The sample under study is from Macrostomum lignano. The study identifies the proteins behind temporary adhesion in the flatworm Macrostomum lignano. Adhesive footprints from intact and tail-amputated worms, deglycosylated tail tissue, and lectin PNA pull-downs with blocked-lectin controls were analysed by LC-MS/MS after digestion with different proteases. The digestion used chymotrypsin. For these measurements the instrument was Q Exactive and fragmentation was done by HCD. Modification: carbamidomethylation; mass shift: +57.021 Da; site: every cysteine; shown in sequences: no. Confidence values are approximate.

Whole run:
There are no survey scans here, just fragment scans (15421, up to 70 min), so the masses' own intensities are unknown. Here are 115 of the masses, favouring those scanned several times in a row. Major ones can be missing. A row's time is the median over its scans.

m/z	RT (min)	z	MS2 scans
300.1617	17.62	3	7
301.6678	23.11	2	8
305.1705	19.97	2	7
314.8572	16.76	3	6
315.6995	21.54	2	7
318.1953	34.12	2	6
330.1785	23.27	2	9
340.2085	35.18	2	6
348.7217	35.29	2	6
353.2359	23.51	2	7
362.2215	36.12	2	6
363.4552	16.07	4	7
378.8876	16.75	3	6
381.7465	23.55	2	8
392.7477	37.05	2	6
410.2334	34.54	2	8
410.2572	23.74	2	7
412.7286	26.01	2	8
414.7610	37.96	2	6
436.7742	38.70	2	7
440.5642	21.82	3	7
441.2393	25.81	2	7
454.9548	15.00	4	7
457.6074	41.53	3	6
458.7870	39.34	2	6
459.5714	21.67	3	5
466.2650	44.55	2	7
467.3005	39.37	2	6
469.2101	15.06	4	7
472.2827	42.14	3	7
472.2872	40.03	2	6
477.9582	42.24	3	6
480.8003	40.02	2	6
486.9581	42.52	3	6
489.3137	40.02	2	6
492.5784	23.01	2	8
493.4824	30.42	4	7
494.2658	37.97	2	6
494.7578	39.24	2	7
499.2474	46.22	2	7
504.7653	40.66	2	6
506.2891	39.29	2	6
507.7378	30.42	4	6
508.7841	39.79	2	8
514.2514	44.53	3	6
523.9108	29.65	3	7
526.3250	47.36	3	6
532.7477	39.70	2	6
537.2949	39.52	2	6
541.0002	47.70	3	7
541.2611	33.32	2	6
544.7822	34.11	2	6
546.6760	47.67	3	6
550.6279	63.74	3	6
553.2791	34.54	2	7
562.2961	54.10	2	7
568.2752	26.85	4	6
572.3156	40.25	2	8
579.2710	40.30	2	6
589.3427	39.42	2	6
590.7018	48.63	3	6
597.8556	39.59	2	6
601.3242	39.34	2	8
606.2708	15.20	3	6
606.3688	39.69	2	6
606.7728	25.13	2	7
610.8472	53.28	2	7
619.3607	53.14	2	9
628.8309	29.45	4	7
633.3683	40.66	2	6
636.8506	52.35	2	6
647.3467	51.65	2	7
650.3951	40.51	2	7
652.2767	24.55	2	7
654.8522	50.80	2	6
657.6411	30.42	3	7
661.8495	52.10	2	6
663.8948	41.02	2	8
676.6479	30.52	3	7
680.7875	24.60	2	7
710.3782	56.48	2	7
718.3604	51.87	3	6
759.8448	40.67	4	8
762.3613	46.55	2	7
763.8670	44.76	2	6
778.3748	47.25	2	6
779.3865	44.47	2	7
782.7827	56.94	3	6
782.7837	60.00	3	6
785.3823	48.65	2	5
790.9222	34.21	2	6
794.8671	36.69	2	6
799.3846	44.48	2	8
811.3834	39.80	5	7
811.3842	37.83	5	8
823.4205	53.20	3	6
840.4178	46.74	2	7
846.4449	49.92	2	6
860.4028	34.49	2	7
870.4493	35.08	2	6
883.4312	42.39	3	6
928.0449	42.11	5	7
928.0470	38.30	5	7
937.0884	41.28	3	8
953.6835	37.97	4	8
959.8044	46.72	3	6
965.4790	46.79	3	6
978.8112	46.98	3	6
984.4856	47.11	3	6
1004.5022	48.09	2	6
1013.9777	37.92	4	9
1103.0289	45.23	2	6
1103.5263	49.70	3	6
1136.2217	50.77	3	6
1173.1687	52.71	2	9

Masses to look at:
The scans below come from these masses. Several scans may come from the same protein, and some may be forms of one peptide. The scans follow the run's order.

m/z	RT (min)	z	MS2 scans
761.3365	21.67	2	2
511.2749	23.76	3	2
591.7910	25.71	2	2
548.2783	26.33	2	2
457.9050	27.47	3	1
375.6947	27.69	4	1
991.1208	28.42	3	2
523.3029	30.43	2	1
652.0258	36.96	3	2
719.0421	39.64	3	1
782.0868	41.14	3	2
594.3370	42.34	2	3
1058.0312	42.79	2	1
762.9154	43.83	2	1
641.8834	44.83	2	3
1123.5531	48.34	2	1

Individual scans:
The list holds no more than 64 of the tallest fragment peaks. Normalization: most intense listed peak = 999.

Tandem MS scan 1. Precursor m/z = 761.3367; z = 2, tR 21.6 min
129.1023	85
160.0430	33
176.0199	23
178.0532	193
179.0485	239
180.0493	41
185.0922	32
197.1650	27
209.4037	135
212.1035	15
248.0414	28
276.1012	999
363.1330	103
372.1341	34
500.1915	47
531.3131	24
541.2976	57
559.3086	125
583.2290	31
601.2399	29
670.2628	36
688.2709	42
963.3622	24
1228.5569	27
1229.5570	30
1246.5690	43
Assigned peaks:
ion	m/z
y1 +C	179.0485
y2 +P	276.1012
y3 +S	363.1330
y8	963.3622
b5	559.3086
b11	1246.5690
b5-18	541.2976
b11-18	1228.5569
b11-17	1229.5570
a5	531.3131
int. SP	185.0922
int. PN	212.1035
int. PNC	372.1341
int. PNCQ	500.1915
int. PNCQT	601.2399
int. PNCQTS	688.2709
Leading candidate: KTESLPNCQTSPC
Match probability: 90%
Source protein: VWFD domain-containing protein (A0A1I8GGF5)

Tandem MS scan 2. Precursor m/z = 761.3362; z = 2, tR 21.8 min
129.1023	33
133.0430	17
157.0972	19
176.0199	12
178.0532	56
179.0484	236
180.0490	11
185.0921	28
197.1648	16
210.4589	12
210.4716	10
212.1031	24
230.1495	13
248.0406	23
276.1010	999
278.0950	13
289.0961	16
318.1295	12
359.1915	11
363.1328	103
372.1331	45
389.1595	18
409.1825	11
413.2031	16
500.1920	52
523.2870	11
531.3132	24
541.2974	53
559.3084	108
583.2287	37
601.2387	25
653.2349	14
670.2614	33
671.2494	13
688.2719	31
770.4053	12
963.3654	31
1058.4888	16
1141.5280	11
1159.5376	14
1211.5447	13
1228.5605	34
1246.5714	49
The same precursor as scan 1 and at about the same time. Recurring here: that scan's b5, b11, y1, y2, y3 and y8.
Assigned peaks:
ion	m/z
y1 +C	179.0484
y2 +P	276.1010
y3 +S	363.1328
y8	963.3654
b2 +KT	230.1495
b3 +E	359.1915
b5 +SL	559.3084
b7 +PN	770.4053
b9 +CQ	1058.4888
b10 +T	1159.5376
b11 +S	1246.5714
b5-18	541.2974
b10-18	1141.5280
b11-18	1228.5605
a5	531.3132
int. SP-28	157.0972
int. SP	185.0921
int. PN	212.1031
int. CQ	289.0961
int. TES	318.1295
int. PNC	372.1331
int. PNCQ	500.1920
int. PNCQT	601.2387
int. PNCQTS	688.2719
imm. C(cam)	133.0430
Leading candidate: KTESLPNCQTSPC
Match probability: 99%
Source protein: VWFD domain-containing protein (A0A1I8GGF5)

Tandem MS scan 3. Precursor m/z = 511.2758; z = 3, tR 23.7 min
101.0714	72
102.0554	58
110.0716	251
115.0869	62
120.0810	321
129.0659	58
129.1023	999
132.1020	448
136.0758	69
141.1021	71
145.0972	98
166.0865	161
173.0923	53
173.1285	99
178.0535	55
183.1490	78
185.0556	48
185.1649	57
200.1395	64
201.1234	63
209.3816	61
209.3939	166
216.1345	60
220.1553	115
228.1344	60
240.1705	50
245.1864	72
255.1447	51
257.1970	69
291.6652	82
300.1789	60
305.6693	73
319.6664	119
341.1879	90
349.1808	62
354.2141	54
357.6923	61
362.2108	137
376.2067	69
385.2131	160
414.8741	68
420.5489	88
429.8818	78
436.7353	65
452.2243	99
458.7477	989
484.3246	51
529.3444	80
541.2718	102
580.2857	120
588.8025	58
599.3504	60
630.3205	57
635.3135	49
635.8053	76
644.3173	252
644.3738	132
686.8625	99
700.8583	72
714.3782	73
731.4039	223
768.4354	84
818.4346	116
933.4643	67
Assigned peaks:
ion	m/z
y1 +L	132.1020
y2 +L	245.1864
y4 +RQ	529.3444
y5 +D	644.3738
y6 +S	731.4039
y7 +S	818.4346
y8 +D	933.4643
b2 +KK	257.1970
b2^2	129.1023
b4 +NL	484.3246
b5 +D	599.3504
b5^2	300.1789
b6 +D	714.3782
b6^2	357.6923
b10^2	580.2857
b11^2 +Q	644.3173
b12^2 +L	700.8583
b2-17	240.1705
b3-17	354.2141
b5-17^2	291.6652
b6-17^2	349.1808
b11-18^2	635.3135
b11-17^2	635.8053
int. NL-28	200.1395
int. NL	228.1344
imm. Q	101.0714
Leading candidate: KKNLDDSSDRQLL
Match probability: 99%
Source protein: VWFD domain-containing protein (A0A1I8GGF5)

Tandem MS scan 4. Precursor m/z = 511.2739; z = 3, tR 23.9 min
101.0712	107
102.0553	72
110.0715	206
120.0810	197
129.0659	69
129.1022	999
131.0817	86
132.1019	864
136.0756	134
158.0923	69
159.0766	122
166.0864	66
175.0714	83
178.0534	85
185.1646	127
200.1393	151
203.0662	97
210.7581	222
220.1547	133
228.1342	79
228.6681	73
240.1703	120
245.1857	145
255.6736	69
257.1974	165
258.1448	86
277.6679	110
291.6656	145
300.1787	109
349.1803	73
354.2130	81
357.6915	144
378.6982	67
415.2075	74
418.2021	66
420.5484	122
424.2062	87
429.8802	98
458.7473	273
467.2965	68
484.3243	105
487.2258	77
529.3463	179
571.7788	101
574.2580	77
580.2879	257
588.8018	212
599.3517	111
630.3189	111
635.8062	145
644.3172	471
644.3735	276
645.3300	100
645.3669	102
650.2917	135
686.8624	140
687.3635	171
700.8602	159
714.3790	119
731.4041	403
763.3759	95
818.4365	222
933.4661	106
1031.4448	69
Same precursor as scan 3 and at about the same time. Shared peaks include scan 3's b12^2, y1, y2, y4, y5, y6, y7 and y8.
Assigned peaks:
ion	m/z
y1 +L	132.1019
y2 +L	245.1857
y4 +RQ	529.3463
y5 +D	644.3735
y6 +S	731.4041
y7 +S	818.4365
y8 +D	933.4661
b2 +KK	257.1974
b2^2	129.1022
b4 +NL	484.3243
b5 +D	599.3517
b5^2	300.1787
b6 +D	714.3790
b6^2	357.6915
b10^2	580.2879
b11^2 +Q	644.3172
b12^2 +L	700.8602
b2-17	240.1703
b3-17	354.2130
b4-17	467.2965
b5-17^2	291.6656
b6-17^2	349.1803
b10-17^2	571.7788
b11-17^2	635.8062
int. SS	175.0714
int. NL-28	200.1393
int. DS	203.0662
int. NL	228.1342
int. SDRQ	487.2258
imm. Q	101.0712
Leading candidate: KKNLDDSSDRQLL
Match probability: 99%
Source protein: VWFD domain-containing protein (A0A1I8GGF5)

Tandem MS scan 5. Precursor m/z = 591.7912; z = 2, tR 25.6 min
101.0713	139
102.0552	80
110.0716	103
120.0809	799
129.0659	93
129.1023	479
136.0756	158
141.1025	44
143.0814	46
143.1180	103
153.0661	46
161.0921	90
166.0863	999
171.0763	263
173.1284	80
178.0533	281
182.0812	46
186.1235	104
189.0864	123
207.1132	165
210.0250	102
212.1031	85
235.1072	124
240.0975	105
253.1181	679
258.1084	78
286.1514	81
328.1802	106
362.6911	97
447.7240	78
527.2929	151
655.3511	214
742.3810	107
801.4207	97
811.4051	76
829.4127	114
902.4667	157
Assigned peaks:
ion	m/z
y1 +F	166.0863
y2 +S	253.1181
b2 +ER	286.1514
b5 +AGI	527.2929
b6 +Q	655.3511
b6^2	328.1802
b7 +S	742.3810
b8 +S	829.4127
y2-18	235.1072
b7-18^2	362.6911
b8-18	811.4051
a1	102.0552
a8	801.4207
int. AG	129.0659
int. ST-28	161.0921
int. ST-18	171.0763
int. ST	189.0864
imm. Q	101.0713
imm. F	120.0809
Leading candidate: ERAGIQSSTSF
Match probability: 99%
Source protein: VWFD domain-containing protein (A0A1I8GGF5)

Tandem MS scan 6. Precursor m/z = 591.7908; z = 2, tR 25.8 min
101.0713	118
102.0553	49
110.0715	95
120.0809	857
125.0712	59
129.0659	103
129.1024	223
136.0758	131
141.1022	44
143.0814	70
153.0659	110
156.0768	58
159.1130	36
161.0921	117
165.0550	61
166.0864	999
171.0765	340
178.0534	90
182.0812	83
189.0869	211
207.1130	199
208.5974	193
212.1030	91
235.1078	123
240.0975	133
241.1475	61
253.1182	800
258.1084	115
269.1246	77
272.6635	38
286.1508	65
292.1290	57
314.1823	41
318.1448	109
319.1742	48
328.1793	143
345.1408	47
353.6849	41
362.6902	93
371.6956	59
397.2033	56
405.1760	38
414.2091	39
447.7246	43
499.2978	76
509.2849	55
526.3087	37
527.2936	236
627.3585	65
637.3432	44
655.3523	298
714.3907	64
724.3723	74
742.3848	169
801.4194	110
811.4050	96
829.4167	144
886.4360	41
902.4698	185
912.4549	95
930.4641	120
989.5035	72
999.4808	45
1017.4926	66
The same precursor as scan 5 and at about the same time. The peaks in common include scan 5's b2, b5, b6, b6^2, b7, b8, y1 and y2.
Assigned peaks:
ion	m/z
y1 +F	166.0864
y2 +S	253.1182
b2 +ER	286.1508
b4 +AG	414.2091
b5 +I	527.2936
b6 +Q	655.3523
b6^2	328.1793
b7 +S	742.3848
b7^2	371.6956
b8 +S	829.4167
b9 +T	930.4641
b10 +S	1017.4926
y2-18	235.1078
b2-17	269.1246
b5-18	509.2849
b6-18	637.3432
b6-18^2	319.1742
b7-18	724.3723
b7-18^2	362.6902
b8-18	811.4050
b9-18	912.4549
b10-18	999.4808
a1	102.0553
a5	499.2978
a6	627.3585
a7	714.3907
a8	801.4194
a9	902.4698
a10	989.5035
int. AG	129.0659
int. ST-28	161.0921
int. ST-18	171.0765
int. ST	189.0869
imm. Q	101.0713
imm. F	120.0809
Leading candidate: ERAGIQSSTSF
Match probability: 99%
Source protein: VWFD domain-containing protein (A0A1I8GGF5)

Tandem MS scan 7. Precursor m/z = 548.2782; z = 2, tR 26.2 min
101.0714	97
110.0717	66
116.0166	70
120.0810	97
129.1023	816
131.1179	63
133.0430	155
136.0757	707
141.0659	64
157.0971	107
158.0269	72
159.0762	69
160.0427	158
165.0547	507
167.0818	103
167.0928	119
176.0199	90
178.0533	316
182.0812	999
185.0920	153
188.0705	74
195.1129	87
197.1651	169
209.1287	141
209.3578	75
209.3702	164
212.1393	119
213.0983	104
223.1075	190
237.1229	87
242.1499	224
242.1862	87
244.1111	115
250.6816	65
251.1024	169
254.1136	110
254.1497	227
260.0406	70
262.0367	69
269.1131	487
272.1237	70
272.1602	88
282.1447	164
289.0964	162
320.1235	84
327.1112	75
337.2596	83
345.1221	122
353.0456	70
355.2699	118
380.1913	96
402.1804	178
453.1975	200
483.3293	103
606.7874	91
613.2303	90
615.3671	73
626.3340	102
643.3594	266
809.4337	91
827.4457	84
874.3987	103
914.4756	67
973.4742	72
Assigned peaks:
ion	m/z
y1 +Y	182.0812
y2 +S	269.1131
y4 +PS	453.1975
y5 +C	613.2303
b2 +KI	242.1862
b3 +L	355.2699
b4 +Q	483.3293
b5 +C	643.3594
b7 +PS	827.4457
b8 +S	914.4756
y2-18	251.1024
b3-18	337.2596
b5-17	626.3340
b7-18	809.4337
a5	615.3671
int. PSS-18	254.1136
int. PSS	272.1237
int. CPS-18	327.1112
int. CPS	345.1221
int. LQC	402.1804
imm. Q	101.0714
imm. C(cam)	133.0430
imm. Y	136.0757
Leading candidate: KILQCPSSY
Match probability: 99%
Source protein: VWFD domain-containing protein (A0A1I8GGF5)

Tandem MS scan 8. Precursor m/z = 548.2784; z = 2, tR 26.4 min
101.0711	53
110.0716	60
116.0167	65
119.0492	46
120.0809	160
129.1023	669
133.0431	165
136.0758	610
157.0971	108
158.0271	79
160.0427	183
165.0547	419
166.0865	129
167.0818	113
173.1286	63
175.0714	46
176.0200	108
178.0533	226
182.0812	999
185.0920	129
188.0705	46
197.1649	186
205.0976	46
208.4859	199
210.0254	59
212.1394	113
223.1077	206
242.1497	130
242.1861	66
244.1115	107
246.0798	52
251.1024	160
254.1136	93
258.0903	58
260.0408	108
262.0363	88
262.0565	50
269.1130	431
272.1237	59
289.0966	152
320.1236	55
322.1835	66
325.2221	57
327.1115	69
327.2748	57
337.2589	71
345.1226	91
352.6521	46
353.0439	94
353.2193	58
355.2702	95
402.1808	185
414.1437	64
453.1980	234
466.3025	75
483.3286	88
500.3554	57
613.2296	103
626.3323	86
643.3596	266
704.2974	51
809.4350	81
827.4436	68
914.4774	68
The same precursor as scan 7 and at about the same time. The peaks in common include that scan's b4, b5, b7, b8, y1, y2, y4 and y5.
Assigned peaks:
ion	m/z
y1 +Y	182.0812
y2 +S	269.1130
y4 +PS	453.1980
y5 +C	613.2296
b2 +KI	242.1861
b3 +L	355.2702
b4 +Q	483.3286
b5 +C	643.3596
b5^2	322.1835
b7 +PS	827.4436
b8 +S	914.4774
y2-18	251.1024
b3-18	337.2589
b4-17	466.3025
b5-17	626.3323
b7-18	809.4350
a3	327.2748
int. PS-28	157.0971
int. PS-18	167.0818
int. SS	175.0714
int. PS	185.0920
int. LQ	242.1497
int. PSS-18	254.1136
int. CP	258.0903
int. PSS	272.1237
int. QC	289.0966
int. CPS-18	327.1115
int. CPS	345.1226
int. LQC	402.1808
imm. Q	101.0711
imm. C(cam)	133.0431
imm. Y	136.0758
Leading candidate: KILQCPSSY
Match probability: 99%
Source protein: VWFD domain-containing protein (A0A1I8GGF5)

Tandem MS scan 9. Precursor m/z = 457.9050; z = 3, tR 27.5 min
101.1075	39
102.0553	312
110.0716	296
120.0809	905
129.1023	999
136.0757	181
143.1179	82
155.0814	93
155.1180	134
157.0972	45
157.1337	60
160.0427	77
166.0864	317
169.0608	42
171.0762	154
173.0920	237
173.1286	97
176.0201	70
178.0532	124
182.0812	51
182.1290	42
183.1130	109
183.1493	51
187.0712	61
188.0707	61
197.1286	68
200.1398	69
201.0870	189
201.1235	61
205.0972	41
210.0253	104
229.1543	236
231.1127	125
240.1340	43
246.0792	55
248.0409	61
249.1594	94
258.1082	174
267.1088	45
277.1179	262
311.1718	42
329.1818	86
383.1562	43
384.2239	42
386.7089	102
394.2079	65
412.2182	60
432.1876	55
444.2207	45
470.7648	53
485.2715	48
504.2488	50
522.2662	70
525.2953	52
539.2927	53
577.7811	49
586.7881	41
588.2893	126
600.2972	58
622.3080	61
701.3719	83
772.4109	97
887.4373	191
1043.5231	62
Assigned peaks:
ion	m/z
y1 +F	166.0864
y3 +HE	432.1876
y4 +R	588.2893
y5 +I	701.3719
y6 +A	772.4109
y6^2	386.7089
y7 +D	887.4373
y7^2	444.2207
y9 +GV	1043.5231
y9^2	522.2662
y10^2 +E	586.7881
y11^2 +A	622.3080
b2 +KA	200.1398
b3 +E	329.1818
b5 +GV	485.2715
b6 +D	600.2972
b9^2 +AIR	470.7648
b10^2 +H	539.2927
y2-18	277.1179
y10-18^2	577.7811
b2-18	182.1290
b2-17	183.1130
b3-18	311.1718
a1	101.1075
int. GV-28	129.1023
int. GV	157.0972
int. EG-18	169.0608
int. AE-28	173.0920
int. EG	187.0712
int. AE	201.0870
int. AEG	258.1082
int. HE	267.1088
imm. E	102.0553
imm. H	110.0716
imm. F	120.0809
Leading candidate: KAEGVDAIRHEF
Match probability: 99%
Source protein: VWFD domain-containing protein (A0A1I8GGF5)

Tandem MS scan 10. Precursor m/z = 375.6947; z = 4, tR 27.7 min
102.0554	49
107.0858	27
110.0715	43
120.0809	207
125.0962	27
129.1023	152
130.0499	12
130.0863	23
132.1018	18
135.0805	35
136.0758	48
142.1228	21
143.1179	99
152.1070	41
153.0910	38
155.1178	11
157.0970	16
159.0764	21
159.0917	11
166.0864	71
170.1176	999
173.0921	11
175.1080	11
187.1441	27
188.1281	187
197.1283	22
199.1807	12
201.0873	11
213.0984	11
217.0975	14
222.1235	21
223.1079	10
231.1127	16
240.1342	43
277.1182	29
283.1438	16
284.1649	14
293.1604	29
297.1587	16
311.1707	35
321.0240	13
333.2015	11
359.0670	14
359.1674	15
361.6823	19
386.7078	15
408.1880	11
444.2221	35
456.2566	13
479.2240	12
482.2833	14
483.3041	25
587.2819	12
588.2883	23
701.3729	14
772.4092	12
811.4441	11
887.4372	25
Compared with scan 9, this peptide measures about 128.06 Da heavier. Shared peaks include scan 9's y1, y4, y5, y6, y6^2, y7 and y7^2.
Assigned peaks:
ion	m/z
y1 +F	166.0864
y4 +RHE	588.2883
y5 +I	701.3729
y6 +A	772.4092
y6^2	386.7078
y7 +D	887.4372
y7^2	444.2221
y2-18	277.1182
b2-17	240.1342
b2-18^2	120.0809
b3-17	311.1707
imm. E	102.0554
imm. H	110.0715
Leading candidate: QKAEGVDAIRHEF
Match probability: 90%
Source protein: VWFD domain-containing protein (A0A1I8GGF5)

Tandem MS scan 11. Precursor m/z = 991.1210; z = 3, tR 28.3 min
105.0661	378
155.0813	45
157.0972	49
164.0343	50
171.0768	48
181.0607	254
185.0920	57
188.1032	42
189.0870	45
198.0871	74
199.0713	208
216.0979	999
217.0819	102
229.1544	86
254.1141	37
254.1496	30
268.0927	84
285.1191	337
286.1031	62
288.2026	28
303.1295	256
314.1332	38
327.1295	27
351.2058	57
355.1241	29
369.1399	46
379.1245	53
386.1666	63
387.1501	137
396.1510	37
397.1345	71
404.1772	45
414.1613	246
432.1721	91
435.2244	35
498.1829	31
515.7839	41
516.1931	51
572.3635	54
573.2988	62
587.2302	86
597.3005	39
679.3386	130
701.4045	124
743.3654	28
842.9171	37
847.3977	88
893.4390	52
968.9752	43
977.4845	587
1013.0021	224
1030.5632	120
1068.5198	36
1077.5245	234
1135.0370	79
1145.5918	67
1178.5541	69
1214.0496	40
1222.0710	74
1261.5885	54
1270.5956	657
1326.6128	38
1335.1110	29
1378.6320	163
Assigned peaks:
ion	m/z
y2 +RL	288.2026
y4 +QR	572.3635
y5 +E	701.4045
y5^2	351.2058
y8 +LTD	1030.5632
y8^2	515.7839
y9 +D	1145.5918
y9^2	573.2988
y11^2 +PD	679.3386
y12^2 +Q	743.3654
y14^2 +AQ	842.9171
y15^2 +T	893.4390
y17^2 +PA	977.4845
y18^2 +A	1013.0021
y19^2 +E	1077.5245
y20^2 +D	1135.0370
y21^2 +S	1178.5541
y22^2 +S	1222.0710
y23^2 +P	1270.5956
y24^2 +E	1335.1110
y25^2 +S	1378.6320
b2 +SQ	216.0979
b3 +S	303.1295
b4 +E	432.1721
y17-17^2	968.9752
y19-18^2	1068.5198
y23-18^2	1261.5885
y24-17^2	1326.6128
b2-18	198.0871
b2-17	199.0713
b3-18	285.1191
b3-17	286.1031
b4-18	414.1613
a2	188.1032
a4	404.1772
int. PS-28	157.0972
int. PS	185.0920
int. SE-28	189.0870
int. SE	217.0819
int. SEP	314.1332
int. PSSD	387.1501
int. PSSDE	516.1931
int. PSSDEA	587.2302
int. PATAQQ	597.3005
Leading candidate: SQSEPSSDEAPATAQQPDDLTDEQRRL
Match probability: 99%
Source protein: VWFD domain-containing protein (A0A1I8GGF5)

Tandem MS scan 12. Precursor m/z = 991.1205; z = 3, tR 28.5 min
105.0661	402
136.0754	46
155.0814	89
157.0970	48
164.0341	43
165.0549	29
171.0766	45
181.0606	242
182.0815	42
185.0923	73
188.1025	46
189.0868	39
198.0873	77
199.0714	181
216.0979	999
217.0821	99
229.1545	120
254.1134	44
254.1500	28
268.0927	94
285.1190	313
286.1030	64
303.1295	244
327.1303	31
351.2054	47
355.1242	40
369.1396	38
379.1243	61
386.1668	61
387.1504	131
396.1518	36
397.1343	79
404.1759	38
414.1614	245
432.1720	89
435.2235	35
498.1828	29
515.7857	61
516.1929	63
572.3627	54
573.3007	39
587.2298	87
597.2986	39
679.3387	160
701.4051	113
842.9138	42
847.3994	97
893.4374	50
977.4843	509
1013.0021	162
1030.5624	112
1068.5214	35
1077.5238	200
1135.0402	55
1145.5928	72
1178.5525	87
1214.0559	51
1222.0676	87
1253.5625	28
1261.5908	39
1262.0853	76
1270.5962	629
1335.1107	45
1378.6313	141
Same precursor as scan 11 and at about the same time. Shared peaks include scan 11's y18^2, y19^2, y20^2, y21^2, y22^2, y23^2, y24^2 and y25^2.
Assigned peaks:
ion	m/z
y4	572.3627
y5 +E	701.4051
y5^2	351.2054
y8 +LTD	1030.5624
y8^2	515.7857
y9 +D	1145.5928
y9^2	573.3007
y11^2 +PD	679.3387
y14^2 +AQQ	842.9138
y15^2 +T	893.4374
y17^2 +PA	977.4843
y18^2 +A	1013.0021
y19^2 +E	1077.5238
y20^2 +D	1135.0402
y21^2 +S	1178.5525
y22^2 +S	1222.0676
y23^2 +P	1270.5962
y24^2 +E	1335.1107
y25^2 +S	1378.6313
b2 +SQ	216.0979
b3 +S	303.1295
b4 +E	432.1720
y19-18^2	1068.5214
y23-18^2	1261.5908
y23-17^2	1262.0853
b2-18	198.0873
b2-17	199.0714
b3-18	285.1190
b3-17	286.1030
b4-18	414.1614
a2	188.1025
a4	404.1759
int. PS-28	157.0970
int. PS	185.0923
int. SE-28	189.0868
int. SE	217.0821
int. PSSD	387.1504
int. PSSDE	516.1929
int. PSSDEA	587.2298
int. PATAQQ	597.2986
Leading candidate: SQSEPSSDEAPATAQQPDDLTDEQRRL
Match probability: 99%
Source protein: VWFD domain-containing protein (A0A1I8GGF5)

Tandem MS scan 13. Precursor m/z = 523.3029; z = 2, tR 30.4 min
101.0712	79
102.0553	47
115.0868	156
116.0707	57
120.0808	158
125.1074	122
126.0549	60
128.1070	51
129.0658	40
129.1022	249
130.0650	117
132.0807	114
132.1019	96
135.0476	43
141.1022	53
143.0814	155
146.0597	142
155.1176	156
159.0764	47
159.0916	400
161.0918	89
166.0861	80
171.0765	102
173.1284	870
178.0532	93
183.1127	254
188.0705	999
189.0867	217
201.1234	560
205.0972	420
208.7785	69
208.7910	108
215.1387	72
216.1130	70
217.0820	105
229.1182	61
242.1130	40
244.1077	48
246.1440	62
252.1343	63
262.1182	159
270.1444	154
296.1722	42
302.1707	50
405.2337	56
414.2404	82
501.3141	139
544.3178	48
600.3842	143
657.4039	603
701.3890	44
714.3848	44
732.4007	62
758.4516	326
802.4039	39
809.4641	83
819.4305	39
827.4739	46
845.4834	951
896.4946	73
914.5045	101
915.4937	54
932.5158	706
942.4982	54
Assigned peaks:
ion	m/z
y1 +L	132.1019
y2 +N	246.1440
y4 +RV	501.3141
y5 +V	600.3842
y6 +G	657.4039
y7 +T	758.4516
y8 +S	845.4834
y9 +S	932.5158
b2 +LS	201.1234
b7	701.3890
b9 +VN	914.5045
y2-17	229.1182
y8-18	827.4739
y8-18^2	414.2404
y9-17	915.4937
b2-18	183.1127
b3-18	270.1444
b9-18	896.4946
a2	173.1284
int. TG	159.0764
int. ST-28	161.0918
int. ST-18	171.0765
int. ST	189.0867
Leading candidate: LSSTGVRVNL
Match probability: 99%
Source protein: VWFD domain-containing protein (A0A1I8GGF5)

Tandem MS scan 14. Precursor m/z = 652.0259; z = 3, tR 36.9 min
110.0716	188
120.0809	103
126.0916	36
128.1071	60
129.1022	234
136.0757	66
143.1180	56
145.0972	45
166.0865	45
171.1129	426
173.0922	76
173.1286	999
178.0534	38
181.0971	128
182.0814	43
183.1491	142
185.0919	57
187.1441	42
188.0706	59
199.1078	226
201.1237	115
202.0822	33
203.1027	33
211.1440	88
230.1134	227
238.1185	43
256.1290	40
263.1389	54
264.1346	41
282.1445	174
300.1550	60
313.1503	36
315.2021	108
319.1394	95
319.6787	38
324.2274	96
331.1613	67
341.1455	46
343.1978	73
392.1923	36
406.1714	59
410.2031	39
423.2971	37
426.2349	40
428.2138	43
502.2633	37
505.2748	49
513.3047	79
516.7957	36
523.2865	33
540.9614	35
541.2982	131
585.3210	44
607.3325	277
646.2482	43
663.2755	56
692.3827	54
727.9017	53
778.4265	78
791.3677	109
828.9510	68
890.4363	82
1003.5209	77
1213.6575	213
Assigned peaks:
ion	m/z
y1 +Y	182.0814
y2 +H	319.1394
y3 +S	406.1714
y5 +QE	663.2755
y6 +K	791.3677
y7 +V	890.4363
y8 +L	1003.5209
y8^2	502.2633
y10 +PI	1213.6575
y10^2	607.3325
y12^2 +GL	692.3827
y13^2 +A	727.9017
y14^2 +T	778.4265
y15^2 +T	828.9510
y16^3 +P	585.3210
b2 +SI	201.1237
y5-17	646.2482
a2	173.1286
int. GL-28	143.1180
int. TA-28	145.0972
int. GL	171.1129
int. TA	173.0922
int. PT-18	181.0971
int. IP-28	183.1491
int. TT-18	185.0919
int. PT	199.1078
int. TT	203.1027
int. IP	211.1440
int. TAG	230.1134
int. PTT-18	282.1445
int. PTT	300.1550
int. LPI	324.2274
int. TTAG	331.1613
int. TAGL	343.1978
int. PILV	423.2971
int. PTTAG	428.2138
int. PTTAGL	541.2982
imm. H	110.0716
imm. Y	136.0757
Leading candidate: SIPTTAGLPILVKQESHY
Match probability: 99%
Source protein: VWFD domain-containing protein (A0A1I8GGF5)

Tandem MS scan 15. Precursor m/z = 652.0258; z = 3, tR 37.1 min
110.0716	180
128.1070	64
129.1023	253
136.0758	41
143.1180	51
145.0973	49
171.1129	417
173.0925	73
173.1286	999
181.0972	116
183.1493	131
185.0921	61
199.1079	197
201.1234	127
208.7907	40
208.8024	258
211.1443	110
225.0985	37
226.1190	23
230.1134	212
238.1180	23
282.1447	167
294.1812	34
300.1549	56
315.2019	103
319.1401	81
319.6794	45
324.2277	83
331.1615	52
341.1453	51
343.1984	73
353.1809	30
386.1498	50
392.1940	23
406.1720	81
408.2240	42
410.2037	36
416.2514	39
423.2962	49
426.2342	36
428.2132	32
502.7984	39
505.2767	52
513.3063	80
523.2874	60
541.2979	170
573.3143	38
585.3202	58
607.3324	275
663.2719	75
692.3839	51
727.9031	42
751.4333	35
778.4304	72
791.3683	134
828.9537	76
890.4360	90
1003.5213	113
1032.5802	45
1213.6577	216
Same precursor as scan 14 and at about the same time. The peaks in common include scan 14's y8, y10, y10^2, y12^2, y13^2, y14^2, y15^2 and y16^3.
Assigned peaks:
ion	m/z
y2 +HY	319.1401
y3 +S	406.1720
y5 +QE	663.2719
y6 +K	791.3683
y7 +V	890.4360
y8 +L	1003.5213
y10 +PI	1213.6577
y10^2	607.3324
y12^2 +GL	692.3839
y13^2 +A	727.9031
y14^2 +T	778.4304
y15^2 +T	828.9537
y16^3 +P	585.3202
b2 +SI	201.1234
a2	173.1286
int. GL-28	143.1180
int. TA-28	145.0973
int. GL	171.1129
int. TA	173.0925
int. PT-18	181.0972
int. IP-28	183.1493
int. PT	199.1079
int. IP	211.1443
int. SH	225.0985
int. TAG	230.1134
int. PTT-18	282.1447
int. PTT	300.1549
int. LPI	324.2277
int. TTAG	331.1615
int. TAGL	343.1984
int. PILV	423.2962
int. PTTAG	428.2132
int. PTTAGL	541.2979
imm. H	110.0716
imm. Y	136.0758
Leading candidate: SIPTTAGLPILVKQESHY
Match probability: 99%
Source protein: VWFD domain-containing protein (A0A1I8GGF5)

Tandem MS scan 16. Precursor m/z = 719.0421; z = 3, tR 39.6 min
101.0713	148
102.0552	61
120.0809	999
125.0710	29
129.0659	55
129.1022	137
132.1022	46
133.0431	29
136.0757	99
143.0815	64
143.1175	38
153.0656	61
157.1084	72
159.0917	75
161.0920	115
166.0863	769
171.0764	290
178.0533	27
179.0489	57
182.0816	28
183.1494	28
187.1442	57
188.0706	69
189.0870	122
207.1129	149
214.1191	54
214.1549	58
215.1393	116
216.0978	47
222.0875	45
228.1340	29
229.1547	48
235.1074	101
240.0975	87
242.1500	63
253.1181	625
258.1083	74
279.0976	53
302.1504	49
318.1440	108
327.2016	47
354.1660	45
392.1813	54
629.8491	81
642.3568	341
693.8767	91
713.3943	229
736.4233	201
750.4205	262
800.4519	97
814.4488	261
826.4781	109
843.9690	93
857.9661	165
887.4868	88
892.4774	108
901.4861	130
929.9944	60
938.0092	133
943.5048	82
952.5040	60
Compared with scan 5, the neutral mass is about 972.54 Da heavier. Shared peaks include scan 5's y1 and y2. Moved by the same mass, divided by the ion's charge: that scan's b6^2 to 814.4488 (b15^2 here).
Assigned peaks:
ion	m/z
y1 +F	166.0863
y2 +S	253.1181
y3 +T	354.1660
b6	642.3568
b7 +A	713.3943
b8 +I	826.4781
b11^2 +FER	629.8491
b13^2 +AG	693.8767
b14^2 +I	750.4205
b15^2 +Q	814.4488
b16^2 +S	857.9661
b17^2 +S	901.4861
y2-18	235.1074
b17-18^2	892.4774
int. AG	129.0659
int. ST-28	161.0920
int. ST-18	171.0764
int. ST	189.0870
int. IQ-28	214.1549
int. QS	216.0978
int. IQ	242.1500
imm. Q	101.0713
imm. E	102.0552
imm. F	120.0809
Leading candidate: RTVAVDAIFERAGIQSSTSF
Match probability: 99%
Source protein: VWFD domain-containing protein (A0A1I8GGF5)

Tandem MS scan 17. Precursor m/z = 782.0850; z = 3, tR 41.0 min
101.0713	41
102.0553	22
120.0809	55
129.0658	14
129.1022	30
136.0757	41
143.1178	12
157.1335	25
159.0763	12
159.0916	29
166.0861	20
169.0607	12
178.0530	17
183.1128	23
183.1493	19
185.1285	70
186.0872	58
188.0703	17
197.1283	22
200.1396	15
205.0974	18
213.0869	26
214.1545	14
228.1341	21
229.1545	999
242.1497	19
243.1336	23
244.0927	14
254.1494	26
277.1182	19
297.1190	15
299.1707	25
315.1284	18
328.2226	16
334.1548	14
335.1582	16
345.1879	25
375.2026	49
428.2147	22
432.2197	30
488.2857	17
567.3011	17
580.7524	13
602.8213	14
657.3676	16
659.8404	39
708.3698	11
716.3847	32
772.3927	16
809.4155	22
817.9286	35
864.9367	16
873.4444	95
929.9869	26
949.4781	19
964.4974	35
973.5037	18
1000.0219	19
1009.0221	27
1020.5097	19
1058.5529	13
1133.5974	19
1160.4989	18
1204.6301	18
Assigned peaks:
ion	m/z
y2 +PL	229.1545
y3 +V	328.2226
b3 +STR	345.1879
b4 +S	432.2197
b6 +PK	657.3676
b8 +YE	949.4781
b9 +A	1020.5097
b10 +L	1133.5974
b10^2	567.3011
b11 +A	1204.6301
b11^2	602.8213
b12^2 +N	659.8404
b13^2 +L	716.3847
b15^2 +EG	809.4155
b16^2 +Q	873.4444
b17^2 +I	929.9869
b18^2 +S	973.5037
b19^2 +A	1009.0221
b20^2 +V	1058.5529
b14-17^2	772.3927
b16-17^2	864.9367
b18-18^2	964.4974
b19-18^2	1000.0219
int. AL-28	157.1335
int. SA	159.0763
int. AL	185.1285
int. AN	186.0872
int. VP	197.1283
int. NL-28	200.1396
int. QI-28	214.1545
int. NL	228.1341
int. QI	242.1497
int. LE	243.1336
int. EGQ-18	297.1190
int. LAN	299.1707
int. EGQ	315.1284
int. ANLE	428.2147
imm. Q	101.0713
imm. E	102.0553
imm. Y	136.0757
Leading candidate: STRSPKYEALANLEGQISAVPL
Match probability: 99%
Source protein: VWFD domain-containing protein (A0A1I8GGF5)

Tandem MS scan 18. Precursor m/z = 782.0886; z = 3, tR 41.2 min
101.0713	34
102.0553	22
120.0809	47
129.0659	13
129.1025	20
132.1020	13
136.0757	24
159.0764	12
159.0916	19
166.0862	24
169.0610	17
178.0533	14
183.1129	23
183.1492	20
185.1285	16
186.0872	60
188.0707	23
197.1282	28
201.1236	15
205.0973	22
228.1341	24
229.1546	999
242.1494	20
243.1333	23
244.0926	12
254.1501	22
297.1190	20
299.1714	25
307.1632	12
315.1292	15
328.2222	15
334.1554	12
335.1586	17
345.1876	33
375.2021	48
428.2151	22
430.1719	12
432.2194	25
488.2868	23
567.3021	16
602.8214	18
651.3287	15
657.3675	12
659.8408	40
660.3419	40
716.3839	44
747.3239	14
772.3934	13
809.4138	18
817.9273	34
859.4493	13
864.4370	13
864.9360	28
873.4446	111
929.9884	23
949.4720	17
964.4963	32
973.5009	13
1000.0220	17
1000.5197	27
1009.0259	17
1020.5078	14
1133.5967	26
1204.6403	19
Same precursor as scan 17 and at about the same time. Shared peaks include that scan's b13^2, b15^2, b16^2, b17^2, b18^2, b19^2, y2 and y3.
Assigned peaks:
ion	m/z
y1 +L	132.1020
y2 +P	229.1546
y3 +V	328.2222
b3 +STR	345.1876
b4 +S	432.2194
b6 +PK	657.3675
b8 +YE	949.4720
b9 +A	1020.5078
b10 +L	1133.5967
b10^2	567.3021
b11 +A	1204.6403
b11^2	602.8214
b12^2 +N	659.8408
b13^2 +L	716.3839
b15^2 +EG	809.4138
b16^2 +Q	873.4446
b17^2 +I	929.9884
b18^2 +S	973.5009
b19^2 +A	1009.0259
b12-17^2	651.3287
b14-17^2	772.3934
b16-18^2	864.4370
b16-17^2	864.9360
b18-18^2	964.4963
b19-18^2	1000.0220
int. SA	159.0764
int. IS-18	183.1129
int. AL	185.1285
int. AN	186.0872
int. VP	197.1282
int. IS	201.1236
int. NL	228.1341
int. QI	242.1494
int. LE	243.1333
int. EGQ-18	297.1190
int. LAN	299.1714
int. EGQ	315.1292
int. ANLE	428.2151
imm. Q	101.0713
imm. E	102.0553
imm. Y	136.0757
b12^2 iso1	660.3419
b19-18^2 iso1	1000.5197
Leading candidate: STRSPKYEALANLEGQISAVPL
Match probability: 99%
Source protein: VWFD domain-containing protein (A0A1I8GGF5)

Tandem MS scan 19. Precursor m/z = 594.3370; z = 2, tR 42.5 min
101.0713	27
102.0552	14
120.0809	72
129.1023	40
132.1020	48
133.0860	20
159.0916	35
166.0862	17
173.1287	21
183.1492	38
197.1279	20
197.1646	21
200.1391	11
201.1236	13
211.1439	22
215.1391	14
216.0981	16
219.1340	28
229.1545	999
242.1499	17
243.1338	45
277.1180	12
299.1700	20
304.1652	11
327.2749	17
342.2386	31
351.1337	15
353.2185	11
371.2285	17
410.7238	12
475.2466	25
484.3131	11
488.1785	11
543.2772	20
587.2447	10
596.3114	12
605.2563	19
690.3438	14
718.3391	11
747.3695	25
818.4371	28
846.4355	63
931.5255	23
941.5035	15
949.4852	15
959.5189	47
Assigned peaks:
ion	m/z
y1 +L	132.1020
y2 +P	229.1545
y3 +L	342.2386
b3 +KLE	371.2285
b5 +GD	543.2772
b6 +F	690.3438
b7 +G	747.3695
b8 +V	846.4355
b9 +L	959.5189
y2-18	211.1439
b3-18	353.2185
b9-18	941.5035
a8	818.4371
a9	931.5255
int. LE-28	215.1391
int. LE	243.1338
int. FGV	304.1652
imm. E	102.0552
imm. F	120.0809
Leading candidate: KLEGDFGVLPL
Match probability: 99%
Source protein: VWFD domain-containing protein (A0A1I8GGF5)

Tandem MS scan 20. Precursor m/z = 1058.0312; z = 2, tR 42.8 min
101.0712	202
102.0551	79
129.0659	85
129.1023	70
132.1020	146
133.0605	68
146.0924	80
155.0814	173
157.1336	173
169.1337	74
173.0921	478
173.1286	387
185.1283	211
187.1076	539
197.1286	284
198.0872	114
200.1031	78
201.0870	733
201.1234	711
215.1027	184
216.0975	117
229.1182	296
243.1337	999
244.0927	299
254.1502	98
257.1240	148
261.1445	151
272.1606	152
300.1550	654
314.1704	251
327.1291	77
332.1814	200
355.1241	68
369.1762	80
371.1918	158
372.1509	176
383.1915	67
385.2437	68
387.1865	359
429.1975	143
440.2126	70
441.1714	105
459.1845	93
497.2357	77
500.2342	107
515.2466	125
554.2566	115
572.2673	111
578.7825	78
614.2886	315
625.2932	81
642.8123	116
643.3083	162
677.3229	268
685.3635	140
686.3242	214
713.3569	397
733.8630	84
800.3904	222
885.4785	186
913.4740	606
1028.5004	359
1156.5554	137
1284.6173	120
Assigned peaks:
ion	m/z
y1 +L	132.1020
y2 +E	261.1445
y3 +A	332.1814
b2 +DV	215.1027
b5 +ENR	614.2886
b6 +V	713.3569
b7 +S	800.3904
b8 +I	913.4740
b9 +D	1028.5004
b10 +Q	1156.5554
b10^2	578.7825
b11 +Q	1284.6173
b11^2	642.8123
b12^2 +S	686.3242
y2-18	243.1337
y3-18	314.1704
b12-18^2	677.3229
b13-18^2	733.8630
a2	187.1076
a6	685.3635
a8	885.4785
int. SLA-18	254.1502
int. SLA	272.1606
int. LAD	300.1550
int. ADIA	371.1918
int. DQQ	372.1509
int. SLAD	387.1865
int. DIAE	429.1975
int. DQQS	459.1845
imm. Q	101.0712
imm. E	102.0551
b11^2 iso1	643.3083
Leading candidate: DVENRVSIDQQSLADIAEL
Match probability: 99%
Source protein: VWFD domain-containing protein (A0A1I8GGF5)

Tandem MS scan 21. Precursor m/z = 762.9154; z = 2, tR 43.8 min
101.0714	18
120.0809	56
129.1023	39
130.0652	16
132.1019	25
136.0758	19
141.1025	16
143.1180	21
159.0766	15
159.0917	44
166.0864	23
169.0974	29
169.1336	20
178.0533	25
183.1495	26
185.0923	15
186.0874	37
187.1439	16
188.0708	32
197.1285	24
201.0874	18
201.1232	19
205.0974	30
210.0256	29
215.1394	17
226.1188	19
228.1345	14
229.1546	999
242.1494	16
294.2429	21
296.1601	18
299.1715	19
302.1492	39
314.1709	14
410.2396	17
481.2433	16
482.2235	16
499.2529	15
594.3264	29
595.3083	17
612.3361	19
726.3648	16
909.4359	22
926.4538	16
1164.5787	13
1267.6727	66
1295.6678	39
Relative to scan 18, the neutral mass is about 819.43 Da lighter. Shared peaks include that scan's y1 and y2. Shifted by that mass: that scan's b10 to 314.1709 (b3 here).
Assigned peaks:
ion	m/z
y1 +L	132.1019
y2 +P	229.1546
b2 +EA	201.0874
b3 +L	314.1709
b5 +AN	499.2529
b6 +L	612.3361
b9 +EGQ	926.4538
b3-18	296.1601
b5-18	481.2433
b5-17	482.2235
b6-18	594.3264
b6-17	595.3083
b9-17	909.4359
int. SA	159.0766
int. VP-28	169.1336
int. AN	186.0874
int. VP	197.1285
int. IS	201.1232
int. NL	228.1345
int. QI	242.1494
int. LAN	299.1715
imm. Q	101.0714
Leading candidate: EALANLEGQISAVPL
Match probability: 99%
Source protein: VWFD domain-containing protein (A0A1I8GGF5)

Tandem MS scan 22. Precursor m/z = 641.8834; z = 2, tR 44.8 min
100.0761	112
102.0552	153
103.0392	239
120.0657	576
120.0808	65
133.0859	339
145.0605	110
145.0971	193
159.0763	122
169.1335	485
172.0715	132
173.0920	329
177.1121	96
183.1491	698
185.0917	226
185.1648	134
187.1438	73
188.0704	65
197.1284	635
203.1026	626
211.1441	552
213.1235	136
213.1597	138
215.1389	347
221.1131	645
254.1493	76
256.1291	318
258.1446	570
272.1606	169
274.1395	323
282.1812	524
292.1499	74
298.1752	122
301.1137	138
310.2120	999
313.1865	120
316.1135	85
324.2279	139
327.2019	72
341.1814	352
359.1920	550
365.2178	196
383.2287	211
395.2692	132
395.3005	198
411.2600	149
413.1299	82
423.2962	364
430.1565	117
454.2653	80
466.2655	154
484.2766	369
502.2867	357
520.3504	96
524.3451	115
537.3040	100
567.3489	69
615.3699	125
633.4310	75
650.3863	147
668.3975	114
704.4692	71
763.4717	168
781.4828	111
Assigned peaks:
ion	m/z
y1 +T	120.0657
y2 +T	221.1131
y3 +A	292.1499
y5 +PI	502.2867
y6 +L	615.3699
b2 +SG	145.0605
b3 +L	258.1446
b4 +T	359.1920
b7 +PVL	668.3975
b8 +L	781.4828
y1-18	102.0552
y2-18	203.1026
y3-18	274.1395
y5-18	484.2766
b4-18	341.1814
b6-18	537.3040
b7-18	650.3863
b8-18	763.4717
int. GLT-18	254.1493
int. GLT	272.1606
int. PIA	282.1812
int. TPV	298.1752
int. PVL	310.2120
int. LLP	324.2279
int. PIAT	383.2287
int. LTPV	411.2600
int. PVLL	423.2962
int. PVLLP	520.3504
int. PVLLPI	633.4310
Leading candidate: SGLTPVLLPIATT
Match probability: 99%
Source protein: VWFD domain-containing protein (A0A1I8GGF5)

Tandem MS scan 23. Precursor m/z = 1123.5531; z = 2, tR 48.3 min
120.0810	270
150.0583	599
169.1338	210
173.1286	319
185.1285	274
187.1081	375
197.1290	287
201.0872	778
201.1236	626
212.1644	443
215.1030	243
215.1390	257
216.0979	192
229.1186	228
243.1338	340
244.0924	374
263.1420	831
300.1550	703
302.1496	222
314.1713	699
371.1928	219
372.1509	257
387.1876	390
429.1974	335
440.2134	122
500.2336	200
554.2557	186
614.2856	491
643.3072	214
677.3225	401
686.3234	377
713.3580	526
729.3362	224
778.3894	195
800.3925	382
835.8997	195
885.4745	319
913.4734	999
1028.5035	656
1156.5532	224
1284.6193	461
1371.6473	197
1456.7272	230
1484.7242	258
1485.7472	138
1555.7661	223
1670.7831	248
Relative to scan 20, this peptide measures about 131.04 Da heavier. The peaks in common include that scan's b5, b6, b7, b8, b9, b10, b11 and b12^2. Shifted by that mass: scan 20's y1 to 263.1420 (y2 here).
Assigned peaks:
ion	m/z
y1 +M	150.0583
y2 +L	263.1420
b2 +DV	215.1030
b5 +ENR	614.2856
b6 +V	713.3580
b7 +S	800.3925
b8 +I	913.4734
b9 +D	1028.5035
b10 +Q	1156.5532
b11 +Q	1284.6193
b12 +S	1371.6473
b12^2	686.3234
b13 +L	1484.7242
b14 +A	1555.7661
b14^2	778.3894
b15 +D	1670.7831
b15^2	835.8997
b12-18^2	677.3225
a2	187.1081
a8	885.4745
a13	1456.7272
int. SI-28	173.1286
int. LA	185.1285
int. AE	201.0872
int. SI	201.1236
int. EL-28	215.1390
int. QS	216.0979
int. VE	229.1186
int. EL	243.1338
int. EN	244.0924
int. LAD	300.1550
int. IAE	314.1713
int. ADIA	371.1928
int. DQQ	372.1509
int. SLAD	387.1876
int. DIAE	429.1974
Leading candidate: DVENRVSIDQQSLADIAELM
Match probability: 99%
Source protein: VWFD domain-containing protein (A0A1I8GGF5)

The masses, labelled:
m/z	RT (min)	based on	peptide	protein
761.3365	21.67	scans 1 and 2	KTESLPNCQTSPC	VWFD domain-containing protein (A0A1I8GGF5)
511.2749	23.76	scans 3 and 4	KKNLDDSSDRQLL	VWFD domain-containing protein (A0A1I8GGF5)
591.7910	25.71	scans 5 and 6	ERAGIQSSTSF	VWFD domain-containing protein (A0A1I8GGF5)
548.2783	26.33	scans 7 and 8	KILQCPSSY	VWFD domain-containing protein (A0A1I8GGF5)
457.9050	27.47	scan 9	KAEGVDAIRHEF	VWFD domain-containing protein (A0A1I8GGF5)
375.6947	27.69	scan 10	QKAEGVDAIRHEF	VWFD domain-containing protein (A0A1I8GGF5)
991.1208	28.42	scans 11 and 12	SQSEPSSDEAPATAQQPDDLTDEQRRL	VWFD domain-containing protein (A0A1I8GGF5)
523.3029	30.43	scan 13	LSSTGVRVNL	VWFD domain-containing protein (A0A1I8GGF5)
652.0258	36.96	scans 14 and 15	SIPTTAGLPILVKQESHY	VWFD domain-containing protein (A0A1I8GGF5)
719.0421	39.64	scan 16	RTVAVDAIFERAGIQSSTSF	VWFD domain-containing protein (A0A1I8GGF5)
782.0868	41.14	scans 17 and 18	STRSPKYEALANLEGQISAVPL	VWFD domain-containing protein (A0A1I8GGF5)
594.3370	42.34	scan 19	KLEGDFGVLPL	VWFD domain-containing protein (A0A1I8GGF5)
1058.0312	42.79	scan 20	DVENRVSIDQQSLADIAEL	VWFD domain-containing protein (A0A1I8GGF5)
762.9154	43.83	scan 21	EALANLEGQISAVPL	VWFD domain-containing protein (A0A1I8GGF5)
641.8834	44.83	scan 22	SGLTPVLLPIATT	VWFD domain-containing protein (A0A1I8GGF5)
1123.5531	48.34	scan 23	DVENRVSIDQQSLADIAELM	VWFD domain-containing protein (A0A1I8GGF5)

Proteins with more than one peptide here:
- Scans 1, 2, 3, 4, 5, 6, 7, 8, 9, 10, 11, 12, 13, 14, 15, 16, 17, 18, 19, 20, 21, 22 and 23: 16 peptides of VWFD domain-containing protein (A0A1I8GGF5). These scans cover residues 749-775, 842-859, 891-933, 996-1017, 1150-1162, 1422-1434, 1505-1524, 1665-1686 and 1730-1740 of its 3924 residues.